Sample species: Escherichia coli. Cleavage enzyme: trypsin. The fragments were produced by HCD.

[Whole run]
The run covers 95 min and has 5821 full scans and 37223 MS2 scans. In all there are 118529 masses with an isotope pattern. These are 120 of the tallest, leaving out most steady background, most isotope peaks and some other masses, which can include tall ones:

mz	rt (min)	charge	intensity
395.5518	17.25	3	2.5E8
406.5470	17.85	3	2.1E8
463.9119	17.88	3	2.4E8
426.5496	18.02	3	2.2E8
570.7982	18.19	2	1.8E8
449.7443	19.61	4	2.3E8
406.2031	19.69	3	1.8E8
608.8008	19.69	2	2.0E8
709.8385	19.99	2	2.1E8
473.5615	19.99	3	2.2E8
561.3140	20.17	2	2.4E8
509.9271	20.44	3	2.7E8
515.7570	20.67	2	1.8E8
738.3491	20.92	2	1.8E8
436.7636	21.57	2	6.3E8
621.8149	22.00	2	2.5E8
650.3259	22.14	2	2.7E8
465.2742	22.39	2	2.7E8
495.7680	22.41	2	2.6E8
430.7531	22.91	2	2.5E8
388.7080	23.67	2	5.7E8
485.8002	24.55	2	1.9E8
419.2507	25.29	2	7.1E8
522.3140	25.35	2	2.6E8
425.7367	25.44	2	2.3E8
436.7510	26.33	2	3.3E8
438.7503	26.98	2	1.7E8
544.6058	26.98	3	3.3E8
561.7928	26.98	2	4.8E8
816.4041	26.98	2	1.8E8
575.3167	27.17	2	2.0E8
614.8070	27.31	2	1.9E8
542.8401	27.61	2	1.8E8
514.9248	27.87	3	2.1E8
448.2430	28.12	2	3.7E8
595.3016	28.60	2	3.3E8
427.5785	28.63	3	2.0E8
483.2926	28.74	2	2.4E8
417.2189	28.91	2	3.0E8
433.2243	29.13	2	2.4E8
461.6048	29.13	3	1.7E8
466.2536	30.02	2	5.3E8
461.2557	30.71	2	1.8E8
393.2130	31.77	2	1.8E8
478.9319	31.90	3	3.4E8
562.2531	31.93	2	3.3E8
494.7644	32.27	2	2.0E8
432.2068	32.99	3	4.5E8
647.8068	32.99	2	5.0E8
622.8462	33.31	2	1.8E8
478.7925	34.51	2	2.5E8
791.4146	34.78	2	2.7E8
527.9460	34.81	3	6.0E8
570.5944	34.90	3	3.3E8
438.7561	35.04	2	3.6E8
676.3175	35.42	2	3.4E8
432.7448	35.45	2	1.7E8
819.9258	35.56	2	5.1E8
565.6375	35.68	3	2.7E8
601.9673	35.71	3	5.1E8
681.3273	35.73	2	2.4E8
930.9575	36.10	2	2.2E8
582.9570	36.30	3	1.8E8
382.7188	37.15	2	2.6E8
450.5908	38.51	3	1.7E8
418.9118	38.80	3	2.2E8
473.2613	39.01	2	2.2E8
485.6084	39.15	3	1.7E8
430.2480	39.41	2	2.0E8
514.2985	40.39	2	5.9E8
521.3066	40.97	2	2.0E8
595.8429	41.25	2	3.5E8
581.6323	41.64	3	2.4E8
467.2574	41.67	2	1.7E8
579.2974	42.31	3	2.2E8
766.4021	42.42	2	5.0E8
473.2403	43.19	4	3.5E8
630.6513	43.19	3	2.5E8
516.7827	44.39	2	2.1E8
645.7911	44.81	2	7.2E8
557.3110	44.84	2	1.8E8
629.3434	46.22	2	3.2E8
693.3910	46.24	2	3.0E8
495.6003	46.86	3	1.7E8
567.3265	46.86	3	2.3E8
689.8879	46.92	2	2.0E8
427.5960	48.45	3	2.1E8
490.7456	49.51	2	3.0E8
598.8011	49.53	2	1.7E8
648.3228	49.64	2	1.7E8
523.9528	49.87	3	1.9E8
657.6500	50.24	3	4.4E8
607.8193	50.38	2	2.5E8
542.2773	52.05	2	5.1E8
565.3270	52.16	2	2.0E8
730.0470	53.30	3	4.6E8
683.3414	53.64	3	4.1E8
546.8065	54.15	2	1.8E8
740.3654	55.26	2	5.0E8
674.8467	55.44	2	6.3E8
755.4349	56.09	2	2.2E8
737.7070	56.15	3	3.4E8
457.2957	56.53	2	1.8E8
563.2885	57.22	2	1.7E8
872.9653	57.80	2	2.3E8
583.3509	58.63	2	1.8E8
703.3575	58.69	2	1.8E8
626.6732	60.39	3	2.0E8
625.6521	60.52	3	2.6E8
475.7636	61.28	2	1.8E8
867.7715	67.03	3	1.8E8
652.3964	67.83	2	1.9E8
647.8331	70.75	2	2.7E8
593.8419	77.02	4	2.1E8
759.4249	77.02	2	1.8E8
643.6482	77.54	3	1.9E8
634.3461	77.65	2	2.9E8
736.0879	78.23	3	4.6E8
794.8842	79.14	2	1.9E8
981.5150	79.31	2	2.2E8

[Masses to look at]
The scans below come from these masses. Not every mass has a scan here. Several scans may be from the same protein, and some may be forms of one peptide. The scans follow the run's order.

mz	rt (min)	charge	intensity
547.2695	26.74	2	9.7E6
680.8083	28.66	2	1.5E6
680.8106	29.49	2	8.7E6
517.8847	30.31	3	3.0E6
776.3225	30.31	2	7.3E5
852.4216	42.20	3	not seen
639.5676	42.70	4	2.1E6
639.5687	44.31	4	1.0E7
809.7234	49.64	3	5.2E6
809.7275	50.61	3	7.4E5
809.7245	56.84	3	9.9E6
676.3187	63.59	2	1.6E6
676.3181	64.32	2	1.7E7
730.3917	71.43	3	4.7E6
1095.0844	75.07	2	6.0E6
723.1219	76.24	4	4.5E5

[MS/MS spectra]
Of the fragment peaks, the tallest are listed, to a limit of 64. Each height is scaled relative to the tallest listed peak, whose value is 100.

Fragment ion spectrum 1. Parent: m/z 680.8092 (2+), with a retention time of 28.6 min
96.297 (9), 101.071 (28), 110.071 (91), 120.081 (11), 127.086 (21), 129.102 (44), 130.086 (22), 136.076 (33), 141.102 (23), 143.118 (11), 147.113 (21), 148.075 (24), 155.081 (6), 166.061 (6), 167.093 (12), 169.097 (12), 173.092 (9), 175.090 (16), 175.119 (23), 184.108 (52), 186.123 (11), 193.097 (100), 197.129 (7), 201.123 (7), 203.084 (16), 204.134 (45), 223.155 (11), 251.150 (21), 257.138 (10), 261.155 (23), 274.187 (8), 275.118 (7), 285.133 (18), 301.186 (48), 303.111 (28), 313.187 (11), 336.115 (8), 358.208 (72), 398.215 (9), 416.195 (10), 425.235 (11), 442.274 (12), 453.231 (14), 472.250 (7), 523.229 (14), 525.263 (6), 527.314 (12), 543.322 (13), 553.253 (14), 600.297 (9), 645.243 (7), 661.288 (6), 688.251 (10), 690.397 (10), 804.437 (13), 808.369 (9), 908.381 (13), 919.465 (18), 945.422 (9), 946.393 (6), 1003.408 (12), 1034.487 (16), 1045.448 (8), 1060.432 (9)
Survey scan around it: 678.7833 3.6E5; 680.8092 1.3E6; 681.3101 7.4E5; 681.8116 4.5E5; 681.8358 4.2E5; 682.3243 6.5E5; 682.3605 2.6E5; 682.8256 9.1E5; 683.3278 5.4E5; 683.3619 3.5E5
Peptide call: AMLHFC[+57.0215]E[+57.0215]NPGK - 0.70
Explained peaks: immonium H (110.071), y3 (301.186), y2 (204.134), y1-H2O (129.102), y1-NH3 (130.086), y1 (147.113), b2 (203.084), a2 (175.090), y8²⁺ (523.229), b4 (453.231), y7 (908.381), y2-H2O (186.123), a4 (425.235), immonium F (120.081), internal-LHF (398.215), b8 (1060.432), b5 (600.297), y8 (1045.448), b7 (946.393)

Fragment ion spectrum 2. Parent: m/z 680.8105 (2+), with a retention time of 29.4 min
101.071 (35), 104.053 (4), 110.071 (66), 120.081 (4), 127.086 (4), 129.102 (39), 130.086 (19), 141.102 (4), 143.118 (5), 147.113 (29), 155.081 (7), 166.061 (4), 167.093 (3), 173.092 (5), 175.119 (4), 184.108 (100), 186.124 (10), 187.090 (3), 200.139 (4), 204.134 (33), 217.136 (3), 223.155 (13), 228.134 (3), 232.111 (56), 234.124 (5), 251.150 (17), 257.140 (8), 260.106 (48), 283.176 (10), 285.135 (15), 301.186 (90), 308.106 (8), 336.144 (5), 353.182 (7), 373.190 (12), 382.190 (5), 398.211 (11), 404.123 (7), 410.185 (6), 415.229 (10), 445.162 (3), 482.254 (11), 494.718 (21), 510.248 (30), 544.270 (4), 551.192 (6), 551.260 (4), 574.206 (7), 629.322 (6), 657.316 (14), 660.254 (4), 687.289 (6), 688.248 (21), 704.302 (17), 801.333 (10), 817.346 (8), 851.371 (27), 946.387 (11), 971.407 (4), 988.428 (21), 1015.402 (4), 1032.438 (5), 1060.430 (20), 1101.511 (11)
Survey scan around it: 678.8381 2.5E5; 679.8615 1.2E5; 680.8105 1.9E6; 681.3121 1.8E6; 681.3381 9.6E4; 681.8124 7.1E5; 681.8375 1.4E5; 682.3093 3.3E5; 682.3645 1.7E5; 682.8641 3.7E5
Peptide call: [+57.0215]-AMLHFC[+57.0215]ENPGK - 0.70
Explained peaks: y3 (301.186), immonium H (110.071), a2 (232.111), b2 (260.106), y1-H2O (129.102), a1 (101.071), y2 (204.134), b4 (510.248), y1 (147.113), y7 (851.371), y8 (988.428), y8²⁺ (494.718), b8 (1060.430), y1-NH3 (130.086), y6 (704.302), internal-LH (251.150), internal-HF (285.135), b5 (657.316), internal-LH-CO (223.155), b3 (373.190), a4 (482.254), y9 (1101.511), b7 (946.387), y3-H2O (283.176), y2-H2O (186.124), y4 (415.229), internal-HF-CO (257.140), internal-FC[+57.0215] (308.106), b6 (817.346), internal-C[+57.0215]EN (404.123), internal-PG (155.081), internal-HFC[+57.0215]E (574.206), a5 (629.322), internal-FC[+57.0215]EN (551.192), internal-MLH (382.190), a8 (1032.438), y5 (544.270), y9²⁺ (551.260), y8-NH3 (971.407), immonium M (104.053), immonium F (120.081), internal-PG-CO (127.086), internal-HFC[+57.0215] (445.162)

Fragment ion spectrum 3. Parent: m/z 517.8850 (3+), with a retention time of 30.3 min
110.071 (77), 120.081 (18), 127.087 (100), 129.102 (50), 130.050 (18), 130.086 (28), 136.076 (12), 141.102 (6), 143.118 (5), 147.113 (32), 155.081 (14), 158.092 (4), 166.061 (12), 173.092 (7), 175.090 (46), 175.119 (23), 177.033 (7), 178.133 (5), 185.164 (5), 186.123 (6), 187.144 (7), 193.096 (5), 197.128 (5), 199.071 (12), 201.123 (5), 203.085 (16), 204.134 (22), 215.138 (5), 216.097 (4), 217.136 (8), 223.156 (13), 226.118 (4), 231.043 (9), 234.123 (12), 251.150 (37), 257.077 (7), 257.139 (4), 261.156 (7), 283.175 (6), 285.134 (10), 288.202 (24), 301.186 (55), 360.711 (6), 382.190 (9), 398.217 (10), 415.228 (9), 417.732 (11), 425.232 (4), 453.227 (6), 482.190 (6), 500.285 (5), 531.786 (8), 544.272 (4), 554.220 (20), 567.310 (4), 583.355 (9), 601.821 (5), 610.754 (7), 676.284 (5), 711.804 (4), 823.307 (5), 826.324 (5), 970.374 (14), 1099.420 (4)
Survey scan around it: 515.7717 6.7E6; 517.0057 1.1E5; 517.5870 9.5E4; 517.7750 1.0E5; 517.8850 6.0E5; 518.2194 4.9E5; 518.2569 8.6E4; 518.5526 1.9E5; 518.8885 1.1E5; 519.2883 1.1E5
Peptide call: AMLHFC[+305.0682]ENPGK - 0.90
Explained peaks: immonium H (110.071), y3 (301.186), y1-H2O (129.102), a2 (175.090), y1 (147.113), y1-NH3 (130.086), y2 (204.134), immonium F (120.081), b2 (203.085), internal-LHF (398.217), internal-MLH (382.190), y4 (415.228), y2-H2O (186.123), b4 (453.227), y3-H2O (283.175), a4 (425.232), y5 (544.272), y7 (1099.420)

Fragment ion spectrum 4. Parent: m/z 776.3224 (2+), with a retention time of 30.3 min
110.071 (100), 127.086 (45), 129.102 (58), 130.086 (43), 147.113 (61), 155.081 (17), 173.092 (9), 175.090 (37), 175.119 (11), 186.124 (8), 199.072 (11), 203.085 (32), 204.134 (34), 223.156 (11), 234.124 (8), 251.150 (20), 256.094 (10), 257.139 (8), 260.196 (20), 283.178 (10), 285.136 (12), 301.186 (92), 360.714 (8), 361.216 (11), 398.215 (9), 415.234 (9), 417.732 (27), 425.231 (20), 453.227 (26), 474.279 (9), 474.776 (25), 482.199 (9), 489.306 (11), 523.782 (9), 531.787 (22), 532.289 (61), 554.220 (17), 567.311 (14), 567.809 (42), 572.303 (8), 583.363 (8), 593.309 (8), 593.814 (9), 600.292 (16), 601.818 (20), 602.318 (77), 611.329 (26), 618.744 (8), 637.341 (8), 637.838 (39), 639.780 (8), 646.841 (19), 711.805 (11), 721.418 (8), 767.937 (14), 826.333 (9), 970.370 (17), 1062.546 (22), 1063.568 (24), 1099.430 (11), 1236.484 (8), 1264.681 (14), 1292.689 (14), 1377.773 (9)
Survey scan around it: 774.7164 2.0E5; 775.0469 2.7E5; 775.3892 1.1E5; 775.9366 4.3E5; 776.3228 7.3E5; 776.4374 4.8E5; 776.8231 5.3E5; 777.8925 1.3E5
The same neutral mass as scan 3, in a different charge state and at about the same time. Recurring here: scan 3's b2, b4, y1, y2, y3, y4 and y7.
Peptide call: AMLHFC[+305.0682]ENPGK - 0.85
Explained peaks: immonium H (110.071), y3 (301.186), y1 (147.113), y1-H2O (129.102), y1-NH3 (130.086), a2 (175.090), y2 (204.134), b2 (203.085), b4 (453.227), a4 (425.231), b5 (600.292), y7 (1099.430), y3-H2O (283.178), y4 (415.234), y2-H2O (186.124), y8²⁺ (618.744), a5 (572.303), y8 (1236.484)

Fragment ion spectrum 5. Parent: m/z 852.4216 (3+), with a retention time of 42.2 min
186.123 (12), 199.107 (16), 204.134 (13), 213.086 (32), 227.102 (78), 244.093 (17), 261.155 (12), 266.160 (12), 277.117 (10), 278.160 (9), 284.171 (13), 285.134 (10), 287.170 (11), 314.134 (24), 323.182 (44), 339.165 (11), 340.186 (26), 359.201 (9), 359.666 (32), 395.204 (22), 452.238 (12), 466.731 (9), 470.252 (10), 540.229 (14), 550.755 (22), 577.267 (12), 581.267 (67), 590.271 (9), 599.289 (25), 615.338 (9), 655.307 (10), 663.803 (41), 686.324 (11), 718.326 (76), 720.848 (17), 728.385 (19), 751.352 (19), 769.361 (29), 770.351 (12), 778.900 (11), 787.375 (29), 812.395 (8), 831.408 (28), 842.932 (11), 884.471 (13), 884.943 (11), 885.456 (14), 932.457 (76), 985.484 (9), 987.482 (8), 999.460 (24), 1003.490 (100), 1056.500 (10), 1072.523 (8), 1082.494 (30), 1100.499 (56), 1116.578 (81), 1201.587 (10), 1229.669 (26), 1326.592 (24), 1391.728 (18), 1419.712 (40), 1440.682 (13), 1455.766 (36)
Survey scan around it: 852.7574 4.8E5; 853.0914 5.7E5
Peptide call: [+57.0215]-KHFESTPDTPEIIATIHGEGYR - 0.85
Explained peaks: y9 (1003.490), y10 (1116.578), internal-PE (227.102), y8 (932.457), y6 (718.326), y5 (581.267), b9 (1100.499), b2 (323.182), b11²⁺ (663.803), y13 (1455.766), y6²⁺ (359.666), internal-PD (213.086), b9-H2O (1082.494), b6 (787.375), b6-H2O (769.361), y7 (831.408), internal-PEI (340.186), y11 (1229.669), b4 (599.289), b8 (999.460), internal-TPD (314.134), b11 (1326.592), y3 (395.204), b9²⁺ (550.755), y13²⁺ (728.385), internal-GEG (244.093), internal-TP (199.107), internal-PDTPE (540.229), b6-NH3 (770.351), b3-H2O (452.238), b1 (186.123), y16²⁺ (884.943), b5 (686.324), y14²⁺ (778.900), internal-HF (285.134), internal-FE (277.117), b3 (470.252), b10-H2O²⁺ (590.271), y9-H2O (985.484), y11²⁺ (615.338), y8²⁺ (466.731), b19-NH3²⁺ (1072.523), b14²⁺ (812.395)

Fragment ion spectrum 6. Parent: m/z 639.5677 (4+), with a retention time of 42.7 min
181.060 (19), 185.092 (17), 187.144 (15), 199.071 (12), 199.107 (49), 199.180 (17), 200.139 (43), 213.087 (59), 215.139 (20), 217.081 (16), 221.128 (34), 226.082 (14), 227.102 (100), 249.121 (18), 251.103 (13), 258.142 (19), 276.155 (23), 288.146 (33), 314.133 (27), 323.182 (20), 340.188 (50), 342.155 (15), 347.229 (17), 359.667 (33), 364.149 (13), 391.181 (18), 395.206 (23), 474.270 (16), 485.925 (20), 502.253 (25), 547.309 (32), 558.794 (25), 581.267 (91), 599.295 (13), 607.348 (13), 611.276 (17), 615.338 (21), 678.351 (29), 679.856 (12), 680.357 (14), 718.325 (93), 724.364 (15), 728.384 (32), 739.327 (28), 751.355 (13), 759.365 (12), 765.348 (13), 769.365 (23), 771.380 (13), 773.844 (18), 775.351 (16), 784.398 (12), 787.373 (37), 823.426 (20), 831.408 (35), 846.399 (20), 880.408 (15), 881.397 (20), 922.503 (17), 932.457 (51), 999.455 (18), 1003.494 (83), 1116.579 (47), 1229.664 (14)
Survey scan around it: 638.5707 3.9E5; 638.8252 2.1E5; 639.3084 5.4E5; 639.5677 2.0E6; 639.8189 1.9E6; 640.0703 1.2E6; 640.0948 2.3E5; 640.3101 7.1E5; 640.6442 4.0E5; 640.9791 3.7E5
Peptide call: [+57.0215]-KHFESTPDTPEIIATIHGEGYR - 0.45; else KH[+57.0215]FESTPDTPEIIATIHGEGYR - 0.25; else K[+57.0215]HFESTPDTPEIIATIHGEGYR - 0.05
Too few site-determining ions to place the modification firmly.
Explained peaks for the first candidate: internal-PE (227.102), y6 (718.325), y5 (581.267), y9 (1003.494), internal-PD (213.087), y8 (932.457), internal-PEI (340.188), internal-TP (199.107), y10 (1116.579), b6 (787.373), y7 (831.408), y6²⁺ (359.667), y13²⁺ (728.384), internal-TPD (314.133), y9²⁺ (502.253), y10²⁺ (558.794), b6-H2O (769.365), y3 (395.206), y11²⁺ (615.338), b2 (323.182), y13³⁺ (485.925), internal-TI (215.139), b8 (999.455), internal-PD-CO (185.092), internal-ES (217.081), internal-TI-CO (187.144), y12²⁺ M+1 (680.357), y11 (1229.664), b4 (599.295), internal-FES (364.149), internal-ES-H2O (199.071), y12²⁺ (679.856)

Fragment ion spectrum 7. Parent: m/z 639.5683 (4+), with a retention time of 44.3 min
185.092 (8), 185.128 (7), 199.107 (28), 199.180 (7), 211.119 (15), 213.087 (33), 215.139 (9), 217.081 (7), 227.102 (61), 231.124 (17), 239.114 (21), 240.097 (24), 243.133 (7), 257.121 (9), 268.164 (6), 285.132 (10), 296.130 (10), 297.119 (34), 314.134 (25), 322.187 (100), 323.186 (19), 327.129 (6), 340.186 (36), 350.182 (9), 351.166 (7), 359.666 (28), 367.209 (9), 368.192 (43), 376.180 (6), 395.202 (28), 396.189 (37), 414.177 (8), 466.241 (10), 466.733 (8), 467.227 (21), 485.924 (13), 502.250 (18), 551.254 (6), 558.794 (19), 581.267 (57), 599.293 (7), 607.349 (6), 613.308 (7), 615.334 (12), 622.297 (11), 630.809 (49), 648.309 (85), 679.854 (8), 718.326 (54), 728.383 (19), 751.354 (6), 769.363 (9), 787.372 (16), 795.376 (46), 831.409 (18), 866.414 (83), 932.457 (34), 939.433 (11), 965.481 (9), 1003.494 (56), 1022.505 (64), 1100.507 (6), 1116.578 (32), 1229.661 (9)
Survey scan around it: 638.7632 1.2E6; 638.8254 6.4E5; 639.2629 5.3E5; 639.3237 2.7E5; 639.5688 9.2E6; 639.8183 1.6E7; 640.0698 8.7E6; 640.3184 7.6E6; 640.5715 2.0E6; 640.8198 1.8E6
Peptide call: [+57.0215]-KHFESTPDTPEIIATIHGEGYR - 0.40; else KH[+57.0215]FESTPDTPEIIATIHGEGYR - 0.25; else K[+57.0215]HFESTPDTPEIIATIHGEGYR - 0.05
Too few site-determining ions to place the modification firmly.
Explained peaks for the first candidate: b7-H2O (866.414), y5 (581.267), y9 (1003.494), y6 (718.326), internal-PEI (340.186), y8 (932.457), y10 (1116.578), y6²⁺ (359.666), y3 (395.202), internal-TPD (314.134), y13²⁺ (728.383), y10²⁺ (558.794), y7 (831.409), y9²⁺ (502.250), b6 (787.372), y13³⁺ (485.924), y11²⁺ (615.334), y11 (1229.661), b6-H2O (769.363), internal-HFE (414.177), y12²⁺ (679.854), y8²⁺ (466.733), b4 (599.293), b9 (1100.507)

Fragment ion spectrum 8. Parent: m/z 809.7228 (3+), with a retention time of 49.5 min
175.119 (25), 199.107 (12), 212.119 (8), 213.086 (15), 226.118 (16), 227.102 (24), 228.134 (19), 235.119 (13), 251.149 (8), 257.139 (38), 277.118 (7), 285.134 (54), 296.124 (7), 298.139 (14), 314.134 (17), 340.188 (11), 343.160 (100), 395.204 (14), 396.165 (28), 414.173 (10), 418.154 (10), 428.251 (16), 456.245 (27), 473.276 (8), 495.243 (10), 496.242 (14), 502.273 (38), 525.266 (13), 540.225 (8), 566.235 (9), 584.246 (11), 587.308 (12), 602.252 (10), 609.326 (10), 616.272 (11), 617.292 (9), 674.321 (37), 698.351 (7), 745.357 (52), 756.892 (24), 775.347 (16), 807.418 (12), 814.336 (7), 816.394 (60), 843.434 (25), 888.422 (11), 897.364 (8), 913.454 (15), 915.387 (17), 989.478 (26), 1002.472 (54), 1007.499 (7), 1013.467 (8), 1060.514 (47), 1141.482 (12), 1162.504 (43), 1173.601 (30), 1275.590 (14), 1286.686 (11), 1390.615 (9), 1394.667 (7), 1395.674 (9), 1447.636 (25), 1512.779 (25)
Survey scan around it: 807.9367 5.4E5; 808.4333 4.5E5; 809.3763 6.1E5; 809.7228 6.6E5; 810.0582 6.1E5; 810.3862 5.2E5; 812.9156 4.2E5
Peptide call: HFESTPDTPEIIATIH[+57.0215]GEGYR - 0.65; else HFESTPDTPEIIATIHGE[+57.0215]GYR - 0.05
Too few site-determining ions to place the modification firmly.
Explained peaks for the first candidate: b2 (285.134), y9 (1060.514), a2 (257.139), y10 (1173.601), b3-H2O (396.165), y8 (989.478), y1 (175.119), y13 (1512.779), y13²⁺ (756.892), internal-TPD (314.134), b8 (915.387), y6 (775.347), y16²⁺ (913.454), y3 (395.204), b10 (1141.482), y14²⁺ (807.418), y10²⁺ (587.308), internal-PEI (340.188), b5-H2O (584.246), y11 (1286.686), y8²⁺ (495.243), b5 (602.252), b3 (414.173), b8-H2O (897.364), internal-PDTPE (540.225), internal-TPD-H2O (296.124), y18²⁺ (1007.499), b7 (814.336)

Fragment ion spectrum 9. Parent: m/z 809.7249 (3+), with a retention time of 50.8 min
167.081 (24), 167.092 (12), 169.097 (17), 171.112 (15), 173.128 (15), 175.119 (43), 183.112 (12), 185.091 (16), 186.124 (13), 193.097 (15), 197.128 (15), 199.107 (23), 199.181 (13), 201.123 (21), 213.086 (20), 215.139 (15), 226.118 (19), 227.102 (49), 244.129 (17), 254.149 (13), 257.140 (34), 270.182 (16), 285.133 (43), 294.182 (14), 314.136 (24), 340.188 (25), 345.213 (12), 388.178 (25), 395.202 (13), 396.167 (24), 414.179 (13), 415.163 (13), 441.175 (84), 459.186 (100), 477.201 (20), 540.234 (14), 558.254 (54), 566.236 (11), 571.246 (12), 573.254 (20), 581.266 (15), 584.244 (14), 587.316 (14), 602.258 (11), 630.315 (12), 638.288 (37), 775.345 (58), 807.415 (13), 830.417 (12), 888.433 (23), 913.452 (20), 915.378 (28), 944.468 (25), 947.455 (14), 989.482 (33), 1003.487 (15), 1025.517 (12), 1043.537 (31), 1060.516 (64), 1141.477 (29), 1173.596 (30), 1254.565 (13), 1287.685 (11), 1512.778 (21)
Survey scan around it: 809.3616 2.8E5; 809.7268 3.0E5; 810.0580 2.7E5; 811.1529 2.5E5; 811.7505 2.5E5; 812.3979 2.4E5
Peptide call: HFESTPDTPEIIATIHGE[+57.0215]GYR - 0.55; else HFESTPDTPEIIATIH[+57.0215]GEGYR - 0.15
Too few site-determining ions to place the modification firmly.
Explained peaks for the first candidate: y9 (1060.516), y6 (775.345), internal-PE (227.102), y1 (175.119), b2 (285.133), y5 (638.288), a2 (257.140), y8 (989.482), y10 (1173.596), b10 (1141.477), b8 (915.378), internal-PEI (340.188), y6²⁺ (388.178), internal-TPD (314.136), b3-H2O (396.167), y7 (888.433), internal-TP (199.107), y13 (1512.778), y16²⁺ (913.452), internal-PD (213.086), internal-PD-CO (185.091), internal-TP-CO (171.112), internal-TI-H2O (197.128), y4 (581.266), internal-TI (215.139), b5-H2O (584.244), b3 (414.179), b11 (1254.565), y14²⁺ (807.415), y3 (395.202), b10²⁺ (571.246), b5 (602.258)

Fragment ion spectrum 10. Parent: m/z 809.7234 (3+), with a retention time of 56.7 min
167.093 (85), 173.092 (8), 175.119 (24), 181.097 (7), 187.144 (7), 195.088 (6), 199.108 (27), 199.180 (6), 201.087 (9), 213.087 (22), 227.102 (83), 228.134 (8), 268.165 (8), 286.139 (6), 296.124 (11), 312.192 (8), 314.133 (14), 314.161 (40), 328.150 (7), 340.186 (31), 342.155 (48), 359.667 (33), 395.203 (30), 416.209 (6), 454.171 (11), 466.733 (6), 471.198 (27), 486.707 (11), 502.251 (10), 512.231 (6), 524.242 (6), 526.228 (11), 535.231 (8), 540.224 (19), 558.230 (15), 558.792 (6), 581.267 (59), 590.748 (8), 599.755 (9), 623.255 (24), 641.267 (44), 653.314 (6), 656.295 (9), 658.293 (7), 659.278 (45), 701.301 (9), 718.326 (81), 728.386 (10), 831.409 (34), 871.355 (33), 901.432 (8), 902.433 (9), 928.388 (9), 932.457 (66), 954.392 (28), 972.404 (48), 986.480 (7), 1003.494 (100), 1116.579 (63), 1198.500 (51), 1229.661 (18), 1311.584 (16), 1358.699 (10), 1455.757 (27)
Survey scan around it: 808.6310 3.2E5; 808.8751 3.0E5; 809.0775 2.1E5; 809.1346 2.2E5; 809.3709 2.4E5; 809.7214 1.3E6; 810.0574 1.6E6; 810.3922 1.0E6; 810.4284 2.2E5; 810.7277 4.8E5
Relative to scan 5, this peptide measures about 128.09 Da lighter. Shared peaks include that scan's y7, y8, y8²⁺, y9, y10, y11, y13 and y13²⁺. Shifted by that mass: scan 5's b2 to 195.088 (b1 here), b3 to 342.155 (b2 here), b4 to 471.198 (b3 here), b5 to 558.230 (b4 here), b6 to 659.278 (b5 here).
Peptide call: [+57.0215]-HFESTPDTPEIIATIHGEGYR - 0.70; else H[+57.0215]FESTPDTPEIIATIHGEGYR - 0.20
Too few site-determining ions to place the modification firmly.
Explained peaks for the first candidate: y9 (1003.494), a1 (167.093), internal-PE (227.102), y6 (718.326), y8 (932.457), y10 (1116.579), y5 (581.267), b10 (1198.500), b8 (972.404), b2 (342.155), b5 (659.278), b5-H2O (641.267), a2 (314.161), y7 (831.409), b7 (871.355), y6²⁺ (359.667), internal-PEI (340.186), y3 (395.203), b8-H2O (954.392), internal-TP (199.108), y13 (1455.757), b3 (471.198), y1 (175.119), internal-PD (213.087), b4-H2O (540.224), y11 (1229.661), b11 (1311.584), b4 (558.230), internal-TPD (314.133), b8²⁺ (486.707), internal-TPD-H2O (296.124), b9-H2O²⁺ (526.228), y9²⁺ (502.251), y13²⁺ (728.386), y12 (1358.699), y6-NH3 (701.301), b10²⁺ (599.755), b11²⁺ (656.295), b9²⁺ (535.231), internal-AT (173.092), b10-H2O²⁺ (590.748), internal-TPE (328.150), internal-TP-H2O (181.097), y10²⁺ (558.792), b1 (195.088), y4 (524.242), internal-STP (286.139), y8²⁺ (466.733), internal-PDTPEI (653.314), y7²⁺ (416.209)

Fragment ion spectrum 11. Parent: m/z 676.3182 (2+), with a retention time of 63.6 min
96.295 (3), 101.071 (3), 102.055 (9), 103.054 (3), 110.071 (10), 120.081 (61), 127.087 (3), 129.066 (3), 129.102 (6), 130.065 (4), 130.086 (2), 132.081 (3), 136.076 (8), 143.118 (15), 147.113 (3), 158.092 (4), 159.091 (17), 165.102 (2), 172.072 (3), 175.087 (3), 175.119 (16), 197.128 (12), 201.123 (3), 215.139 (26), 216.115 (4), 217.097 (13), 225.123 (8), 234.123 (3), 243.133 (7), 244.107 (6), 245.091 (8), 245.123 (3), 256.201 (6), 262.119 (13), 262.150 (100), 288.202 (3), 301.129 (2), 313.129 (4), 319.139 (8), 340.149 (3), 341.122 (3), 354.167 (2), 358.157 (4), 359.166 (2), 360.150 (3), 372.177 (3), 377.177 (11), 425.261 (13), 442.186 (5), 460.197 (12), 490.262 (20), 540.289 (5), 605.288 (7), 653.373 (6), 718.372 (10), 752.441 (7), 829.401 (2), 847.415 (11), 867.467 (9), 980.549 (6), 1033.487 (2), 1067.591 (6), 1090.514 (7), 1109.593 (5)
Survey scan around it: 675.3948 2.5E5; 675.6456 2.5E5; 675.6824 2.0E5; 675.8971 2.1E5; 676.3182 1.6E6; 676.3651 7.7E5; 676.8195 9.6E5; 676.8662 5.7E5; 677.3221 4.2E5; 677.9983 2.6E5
Peptide call: FNGWELDIN[+0.9840]SR - 0.99
Explained peaks: y2 (262.150), immonium F (120.081), internal-EL-CO (215.139), y4 (490.262), immonium W (159.091), y1 (175.119), b2 (262.119), y3 (377.177), y7 (847.415), y6 (718.372), immonium E (102.055), b3 (319.139), internal-EL-H2O (225.123), b2-NH3 (245.091), internal-EL (243.133), y5 (605.288), y9 (1090.514), b2-H2O (244.107), y1-NH3 (158.092), a2 (234.123), y3-NH3 (360.150), internal-NG (172.072), y2-NH3 (245.123), y7-H2O (829.401), b3-H2O (301.129), y8 (1033.487), y3-H2O (359.166)

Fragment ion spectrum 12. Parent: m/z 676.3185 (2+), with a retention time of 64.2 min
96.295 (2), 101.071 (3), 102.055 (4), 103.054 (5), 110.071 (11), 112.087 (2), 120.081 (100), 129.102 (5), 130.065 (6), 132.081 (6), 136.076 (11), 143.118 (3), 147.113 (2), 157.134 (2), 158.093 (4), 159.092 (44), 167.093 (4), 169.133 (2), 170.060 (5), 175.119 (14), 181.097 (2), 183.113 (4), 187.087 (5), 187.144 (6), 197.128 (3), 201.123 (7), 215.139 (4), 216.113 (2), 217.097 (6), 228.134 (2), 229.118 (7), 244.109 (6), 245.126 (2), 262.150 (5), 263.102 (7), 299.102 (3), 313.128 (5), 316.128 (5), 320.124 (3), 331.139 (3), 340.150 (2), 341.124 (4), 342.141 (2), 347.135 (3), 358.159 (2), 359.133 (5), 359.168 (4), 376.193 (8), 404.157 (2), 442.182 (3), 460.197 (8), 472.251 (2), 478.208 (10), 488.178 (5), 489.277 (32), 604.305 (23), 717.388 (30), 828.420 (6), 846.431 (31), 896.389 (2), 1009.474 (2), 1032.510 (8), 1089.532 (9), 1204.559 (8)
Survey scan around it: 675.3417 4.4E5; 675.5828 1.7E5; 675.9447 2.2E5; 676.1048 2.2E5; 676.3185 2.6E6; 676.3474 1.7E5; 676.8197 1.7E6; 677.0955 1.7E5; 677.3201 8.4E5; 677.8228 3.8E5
Peptide call: FN[+0.9840]GWELDINSR - 0.99
Explained peaks: immonium F (120.081), immonium W (159.092), y4 (489.277), y7 (846.431), y6 (717.388), y5 (604.305), y1 (175.119), y9 (1089.532), y3 (376.193), y10 (1204.559), y8 (1032.510), internal-LD-CO (201.123), b2 (263.102), internal-LD (229.118), internal-GW (244.109), y7-H2O (828.420), internal-N[+0.9840]GW (359.133), y2 (262.150), internal-WE (316.128), internal-N[+0.9840]GWE (488.178), immonium E (102.055), y3-NH3 (359.168), y1-NH3 (158.093), b3 (320.124), internal-GW-CO (216.113), internal-IN (228.134), y2-NH3 (245.126), immonium R-NH3 (112.087), internal-ELD (358.159), internal-ELD-H2O (340.150), y4-NH3 (472.251)

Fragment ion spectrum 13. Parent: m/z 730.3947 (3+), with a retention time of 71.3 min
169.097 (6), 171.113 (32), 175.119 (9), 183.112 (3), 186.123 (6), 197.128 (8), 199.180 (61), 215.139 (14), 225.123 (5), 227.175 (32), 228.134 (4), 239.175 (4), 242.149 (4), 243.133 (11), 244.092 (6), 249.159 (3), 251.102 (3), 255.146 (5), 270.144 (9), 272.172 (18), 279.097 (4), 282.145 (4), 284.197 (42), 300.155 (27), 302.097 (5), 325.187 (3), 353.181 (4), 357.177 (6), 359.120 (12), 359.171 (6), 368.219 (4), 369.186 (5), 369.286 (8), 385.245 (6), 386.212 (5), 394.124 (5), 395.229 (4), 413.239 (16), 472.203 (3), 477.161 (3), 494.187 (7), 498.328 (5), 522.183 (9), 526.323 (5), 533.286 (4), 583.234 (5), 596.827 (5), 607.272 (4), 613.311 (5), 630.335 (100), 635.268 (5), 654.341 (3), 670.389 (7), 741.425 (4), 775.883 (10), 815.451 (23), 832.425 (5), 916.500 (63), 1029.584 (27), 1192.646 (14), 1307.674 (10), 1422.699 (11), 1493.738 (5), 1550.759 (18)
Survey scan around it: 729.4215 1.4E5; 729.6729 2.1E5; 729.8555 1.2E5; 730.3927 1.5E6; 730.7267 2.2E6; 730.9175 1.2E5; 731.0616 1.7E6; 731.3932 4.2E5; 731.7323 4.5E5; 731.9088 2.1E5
Peptide call: ILGLEIGADDYITK[+57.0215]PFNPR - 0.90
Explained peaks: y5 (630.335), y7 (916.500), a2 (199.180), b3 (284.197), internal-LG (171.113), b2 (227.175), y8 (1029.584), internal-GLE (300.155), y6 (815.451), y2 (272.172), y13 (1550.759), internal-LGLE (413.239), y9 (1192.646), internal-IT (215.139), internal-GADD (359.120), y11 (1422.699), internal-LE (243.133), y13²⁺ (775.883), y10 (1307.674), y1 (175.119), internal-IT-H2O (197.128), internal-GAD (244.092), internal-IGAD (357.177), internal-PFN (359.171), y14²⁺ (832.425), internal-DDY (394.124), y2-NH3 (255.146), internal-ADD (302.097), y9²⁺ (596.827), a5 (498.328), y5-NH3 (613.311), internal-LE-H2O (225.123), b5 (526.323), y12 (1493.738), y3 (386.212), y3-NH3 (369.186), internal-DY (279.097), internal-GLE-H2O (282.145), internal-IGA (242.149), y4 (533.286), internal-DY-CO (251.102), y10²⁺ (654.341)

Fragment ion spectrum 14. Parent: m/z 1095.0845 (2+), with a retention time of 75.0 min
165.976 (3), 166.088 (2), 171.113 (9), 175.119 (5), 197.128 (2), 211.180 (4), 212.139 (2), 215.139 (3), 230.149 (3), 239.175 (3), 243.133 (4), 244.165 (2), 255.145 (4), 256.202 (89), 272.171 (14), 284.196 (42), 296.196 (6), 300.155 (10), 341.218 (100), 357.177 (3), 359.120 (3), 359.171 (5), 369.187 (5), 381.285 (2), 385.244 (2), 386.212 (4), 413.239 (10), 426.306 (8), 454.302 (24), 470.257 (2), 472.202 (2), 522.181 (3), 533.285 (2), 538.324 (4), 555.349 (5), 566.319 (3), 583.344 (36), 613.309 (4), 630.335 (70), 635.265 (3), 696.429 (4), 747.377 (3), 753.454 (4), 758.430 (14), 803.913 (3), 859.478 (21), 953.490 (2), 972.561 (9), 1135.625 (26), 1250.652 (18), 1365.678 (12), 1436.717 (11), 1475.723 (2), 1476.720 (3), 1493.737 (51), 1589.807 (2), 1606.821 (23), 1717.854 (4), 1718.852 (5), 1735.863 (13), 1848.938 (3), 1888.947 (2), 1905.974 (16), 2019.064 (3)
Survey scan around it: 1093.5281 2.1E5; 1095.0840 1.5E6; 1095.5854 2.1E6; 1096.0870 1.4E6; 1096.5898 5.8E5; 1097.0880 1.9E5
Same neutral mass as scan 13, at another charge, but 4 min later. A modification may sit on another residue here, which would move the fragments between the two sites. Recurring here: scan 13's y1, y2, y3, y4 and y5.
Peptide call: [+57.0215]-ILGLEIGADDYITKPFNPR - 0.90
Explained peaks: b3 (341.218), a2 (256.202), y5 (630.335), y13 (1493.737), b2 (284.196), b5 (583.344), y9 (1135.625), b4 (454.302), y14 (1606.821), y7 (859.478), y10 (1250.652), y17 (1905.974), y2 (272.171), y6 (758.430), y15 (1735.863), y11 (1365.678), y12 (1436.717), internal-GLE (300.155), internal-LGLE (413.239), y8 (972.561), b1 (171.113), a4 (426.306), a5 (555.349), internal-PFN (359.171), y3-NH3 (369.187), y1 (175.119), y15-NH3 (1718.852), internal-LE (243.133), y3 (386.212), y5-NH3 (613.309), b6 (696.429), y2-NH3 (255.145), y15-H2O (1717.854), b7 (753.454), internal-IGAD (357.177), y13-NH3 (1476.720), y16 (1848.938), internal-TK (230.149), y13²⁺ (747.377), y14²⁺ (803.913), y18 (2019.064), internal-GADD (359.120), internal-IT (215.139), y17²⁺ (953.490), y17-NH3 (1888.947), y4 (533.285), y13-H2O (1475.723), internal-IT-H2O (197.128), internal-TK-H2O (212.139), y14-NH3 (1589.807)

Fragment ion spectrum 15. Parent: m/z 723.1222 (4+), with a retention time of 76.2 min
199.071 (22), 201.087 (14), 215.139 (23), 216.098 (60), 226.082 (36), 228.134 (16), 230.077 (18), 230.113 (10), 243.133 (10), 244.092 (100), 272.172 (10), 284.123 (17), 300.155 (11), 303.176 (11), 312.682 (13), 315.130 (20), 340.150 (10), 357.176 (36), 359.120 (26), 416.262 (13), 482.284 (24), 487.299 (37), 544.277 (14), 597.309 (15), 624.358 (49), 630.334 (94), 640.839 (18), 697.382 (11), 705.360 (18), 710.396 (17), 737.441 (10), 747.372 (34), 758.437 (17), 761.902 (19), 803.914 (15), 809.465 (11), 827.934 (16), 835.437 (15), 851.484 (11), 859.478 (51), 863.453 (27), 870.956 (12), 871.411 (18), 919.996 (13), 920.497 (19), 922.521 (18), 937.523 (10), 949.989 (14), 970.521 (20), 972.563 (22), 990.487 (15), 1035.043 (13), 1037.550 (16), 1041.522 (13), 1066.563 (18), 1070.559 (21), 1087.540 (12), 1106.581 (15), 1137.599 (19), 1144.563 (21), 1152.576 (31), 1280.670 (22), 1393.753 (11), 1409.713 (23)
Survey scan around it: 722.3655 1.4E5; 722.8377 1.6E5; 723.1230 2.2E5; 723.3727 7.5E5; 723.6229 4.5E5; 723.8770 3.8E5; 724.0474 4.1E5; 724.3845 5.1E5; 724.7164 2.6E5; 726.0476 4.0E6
Relative to scan 14, this peptide measures about 700.31 Da heavier. Recurring here: scan 14's y2, y5, y6, y7, y8, y13²⁺ and y14²⁺. Shifted by that mass: scan 14's b1 to 871.411 (b7 here), b3 to 1041.522 (b9 here).
Peptide call: DNEVDK[+57.0215]ILGLEIGADDYITKPFNPR - 0.50; else DNEVD[+57.0215]KILGLEIGADDYITKPFNPR - 0.20
Too few site-determining ions to place the modification firmly.
Explained peaks for the first candidate: internal-GAD (244.092), y5 (630.334), y7 (859.478), internal-IGAD (357.176), y13²⁺ (747.372), b3 (359.120), y8 (972.563), b2 (230.077), b7 (871.411), y19²⁺ (1066.563), y6 (758.437), y14²⁺ (803.914), b9 (1041.522), internal-GLE (300.155), y2 (272.172)

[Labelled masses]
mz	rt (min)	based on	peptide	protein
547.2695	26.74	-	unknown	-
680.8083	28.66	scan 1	AMLHFC[+57.0215]E[+57.0215]NPGK (uncertain)	arcA, if the peptide is right
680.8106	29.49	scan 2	[+57.0215]-AMLHFC[+57.0215]ENPGK (uncertain)	arcA, if the peptide is right
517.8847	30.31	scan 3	AMLHFC[+305.0682]ENPGK	arcA
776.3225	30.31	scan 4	AMLHFC[+305.0682]ENPGK	arcA
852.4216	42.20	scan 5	[+57.0215]-KHFESTPDTPEIIATIHGEGYR	arcA
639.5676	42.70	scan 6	[+57.0215]-KHFESTPDTPEIIATIHGEGYR (only a guess)	arcA, if the peptide is right
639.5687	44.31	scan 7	[+57.0215]-KHFESTPDTPEIIATIHGEGYR (only a guess)	arcA, if the peptide is right
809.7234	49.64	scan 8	HFESTPDTPEIIATIH[+57.0215]GEGYR (uncertain)	arcA, if the peptide is right
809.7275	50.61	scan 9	HFESTPDTPEIIATIHGE[+57.0215]GYR (uncertain)	arcA, if the peptide is right
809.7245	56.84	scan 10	[+57.0215]-HFESTPDTPEIIATIHGEGYR (site uncertain)	arcA
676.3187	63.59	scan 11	FNGWELDIN[+0.9840]SR	arcA
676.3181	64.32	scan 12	FN[+0.9840]GWELDINSR	arcA
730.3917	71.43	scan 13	ILGLEIGADDYITK[+57.0215]PFNPR	arcA
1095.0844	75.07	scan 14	[+57.0215]-ILGLEIGADDYITKPFNPR	arcA
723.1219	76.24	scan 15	DNEVDK[+57.0215]ILGLEIGADDYITKPFNPR (uncertain)	arcA, if the peptide is right

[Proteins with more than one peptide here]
- Scans 3, 4, 5, 10, 11, 12, 13 and 14: 5 peptides of Aerobic respiration control protein ArcA (arcA, P0A9Q3). These scans cover residues 90-108, 139-149, 168-178 and 210-231 of its 238 residues. Scans 1, 2, 6, 7, 8, 9 and 15 may belong here too.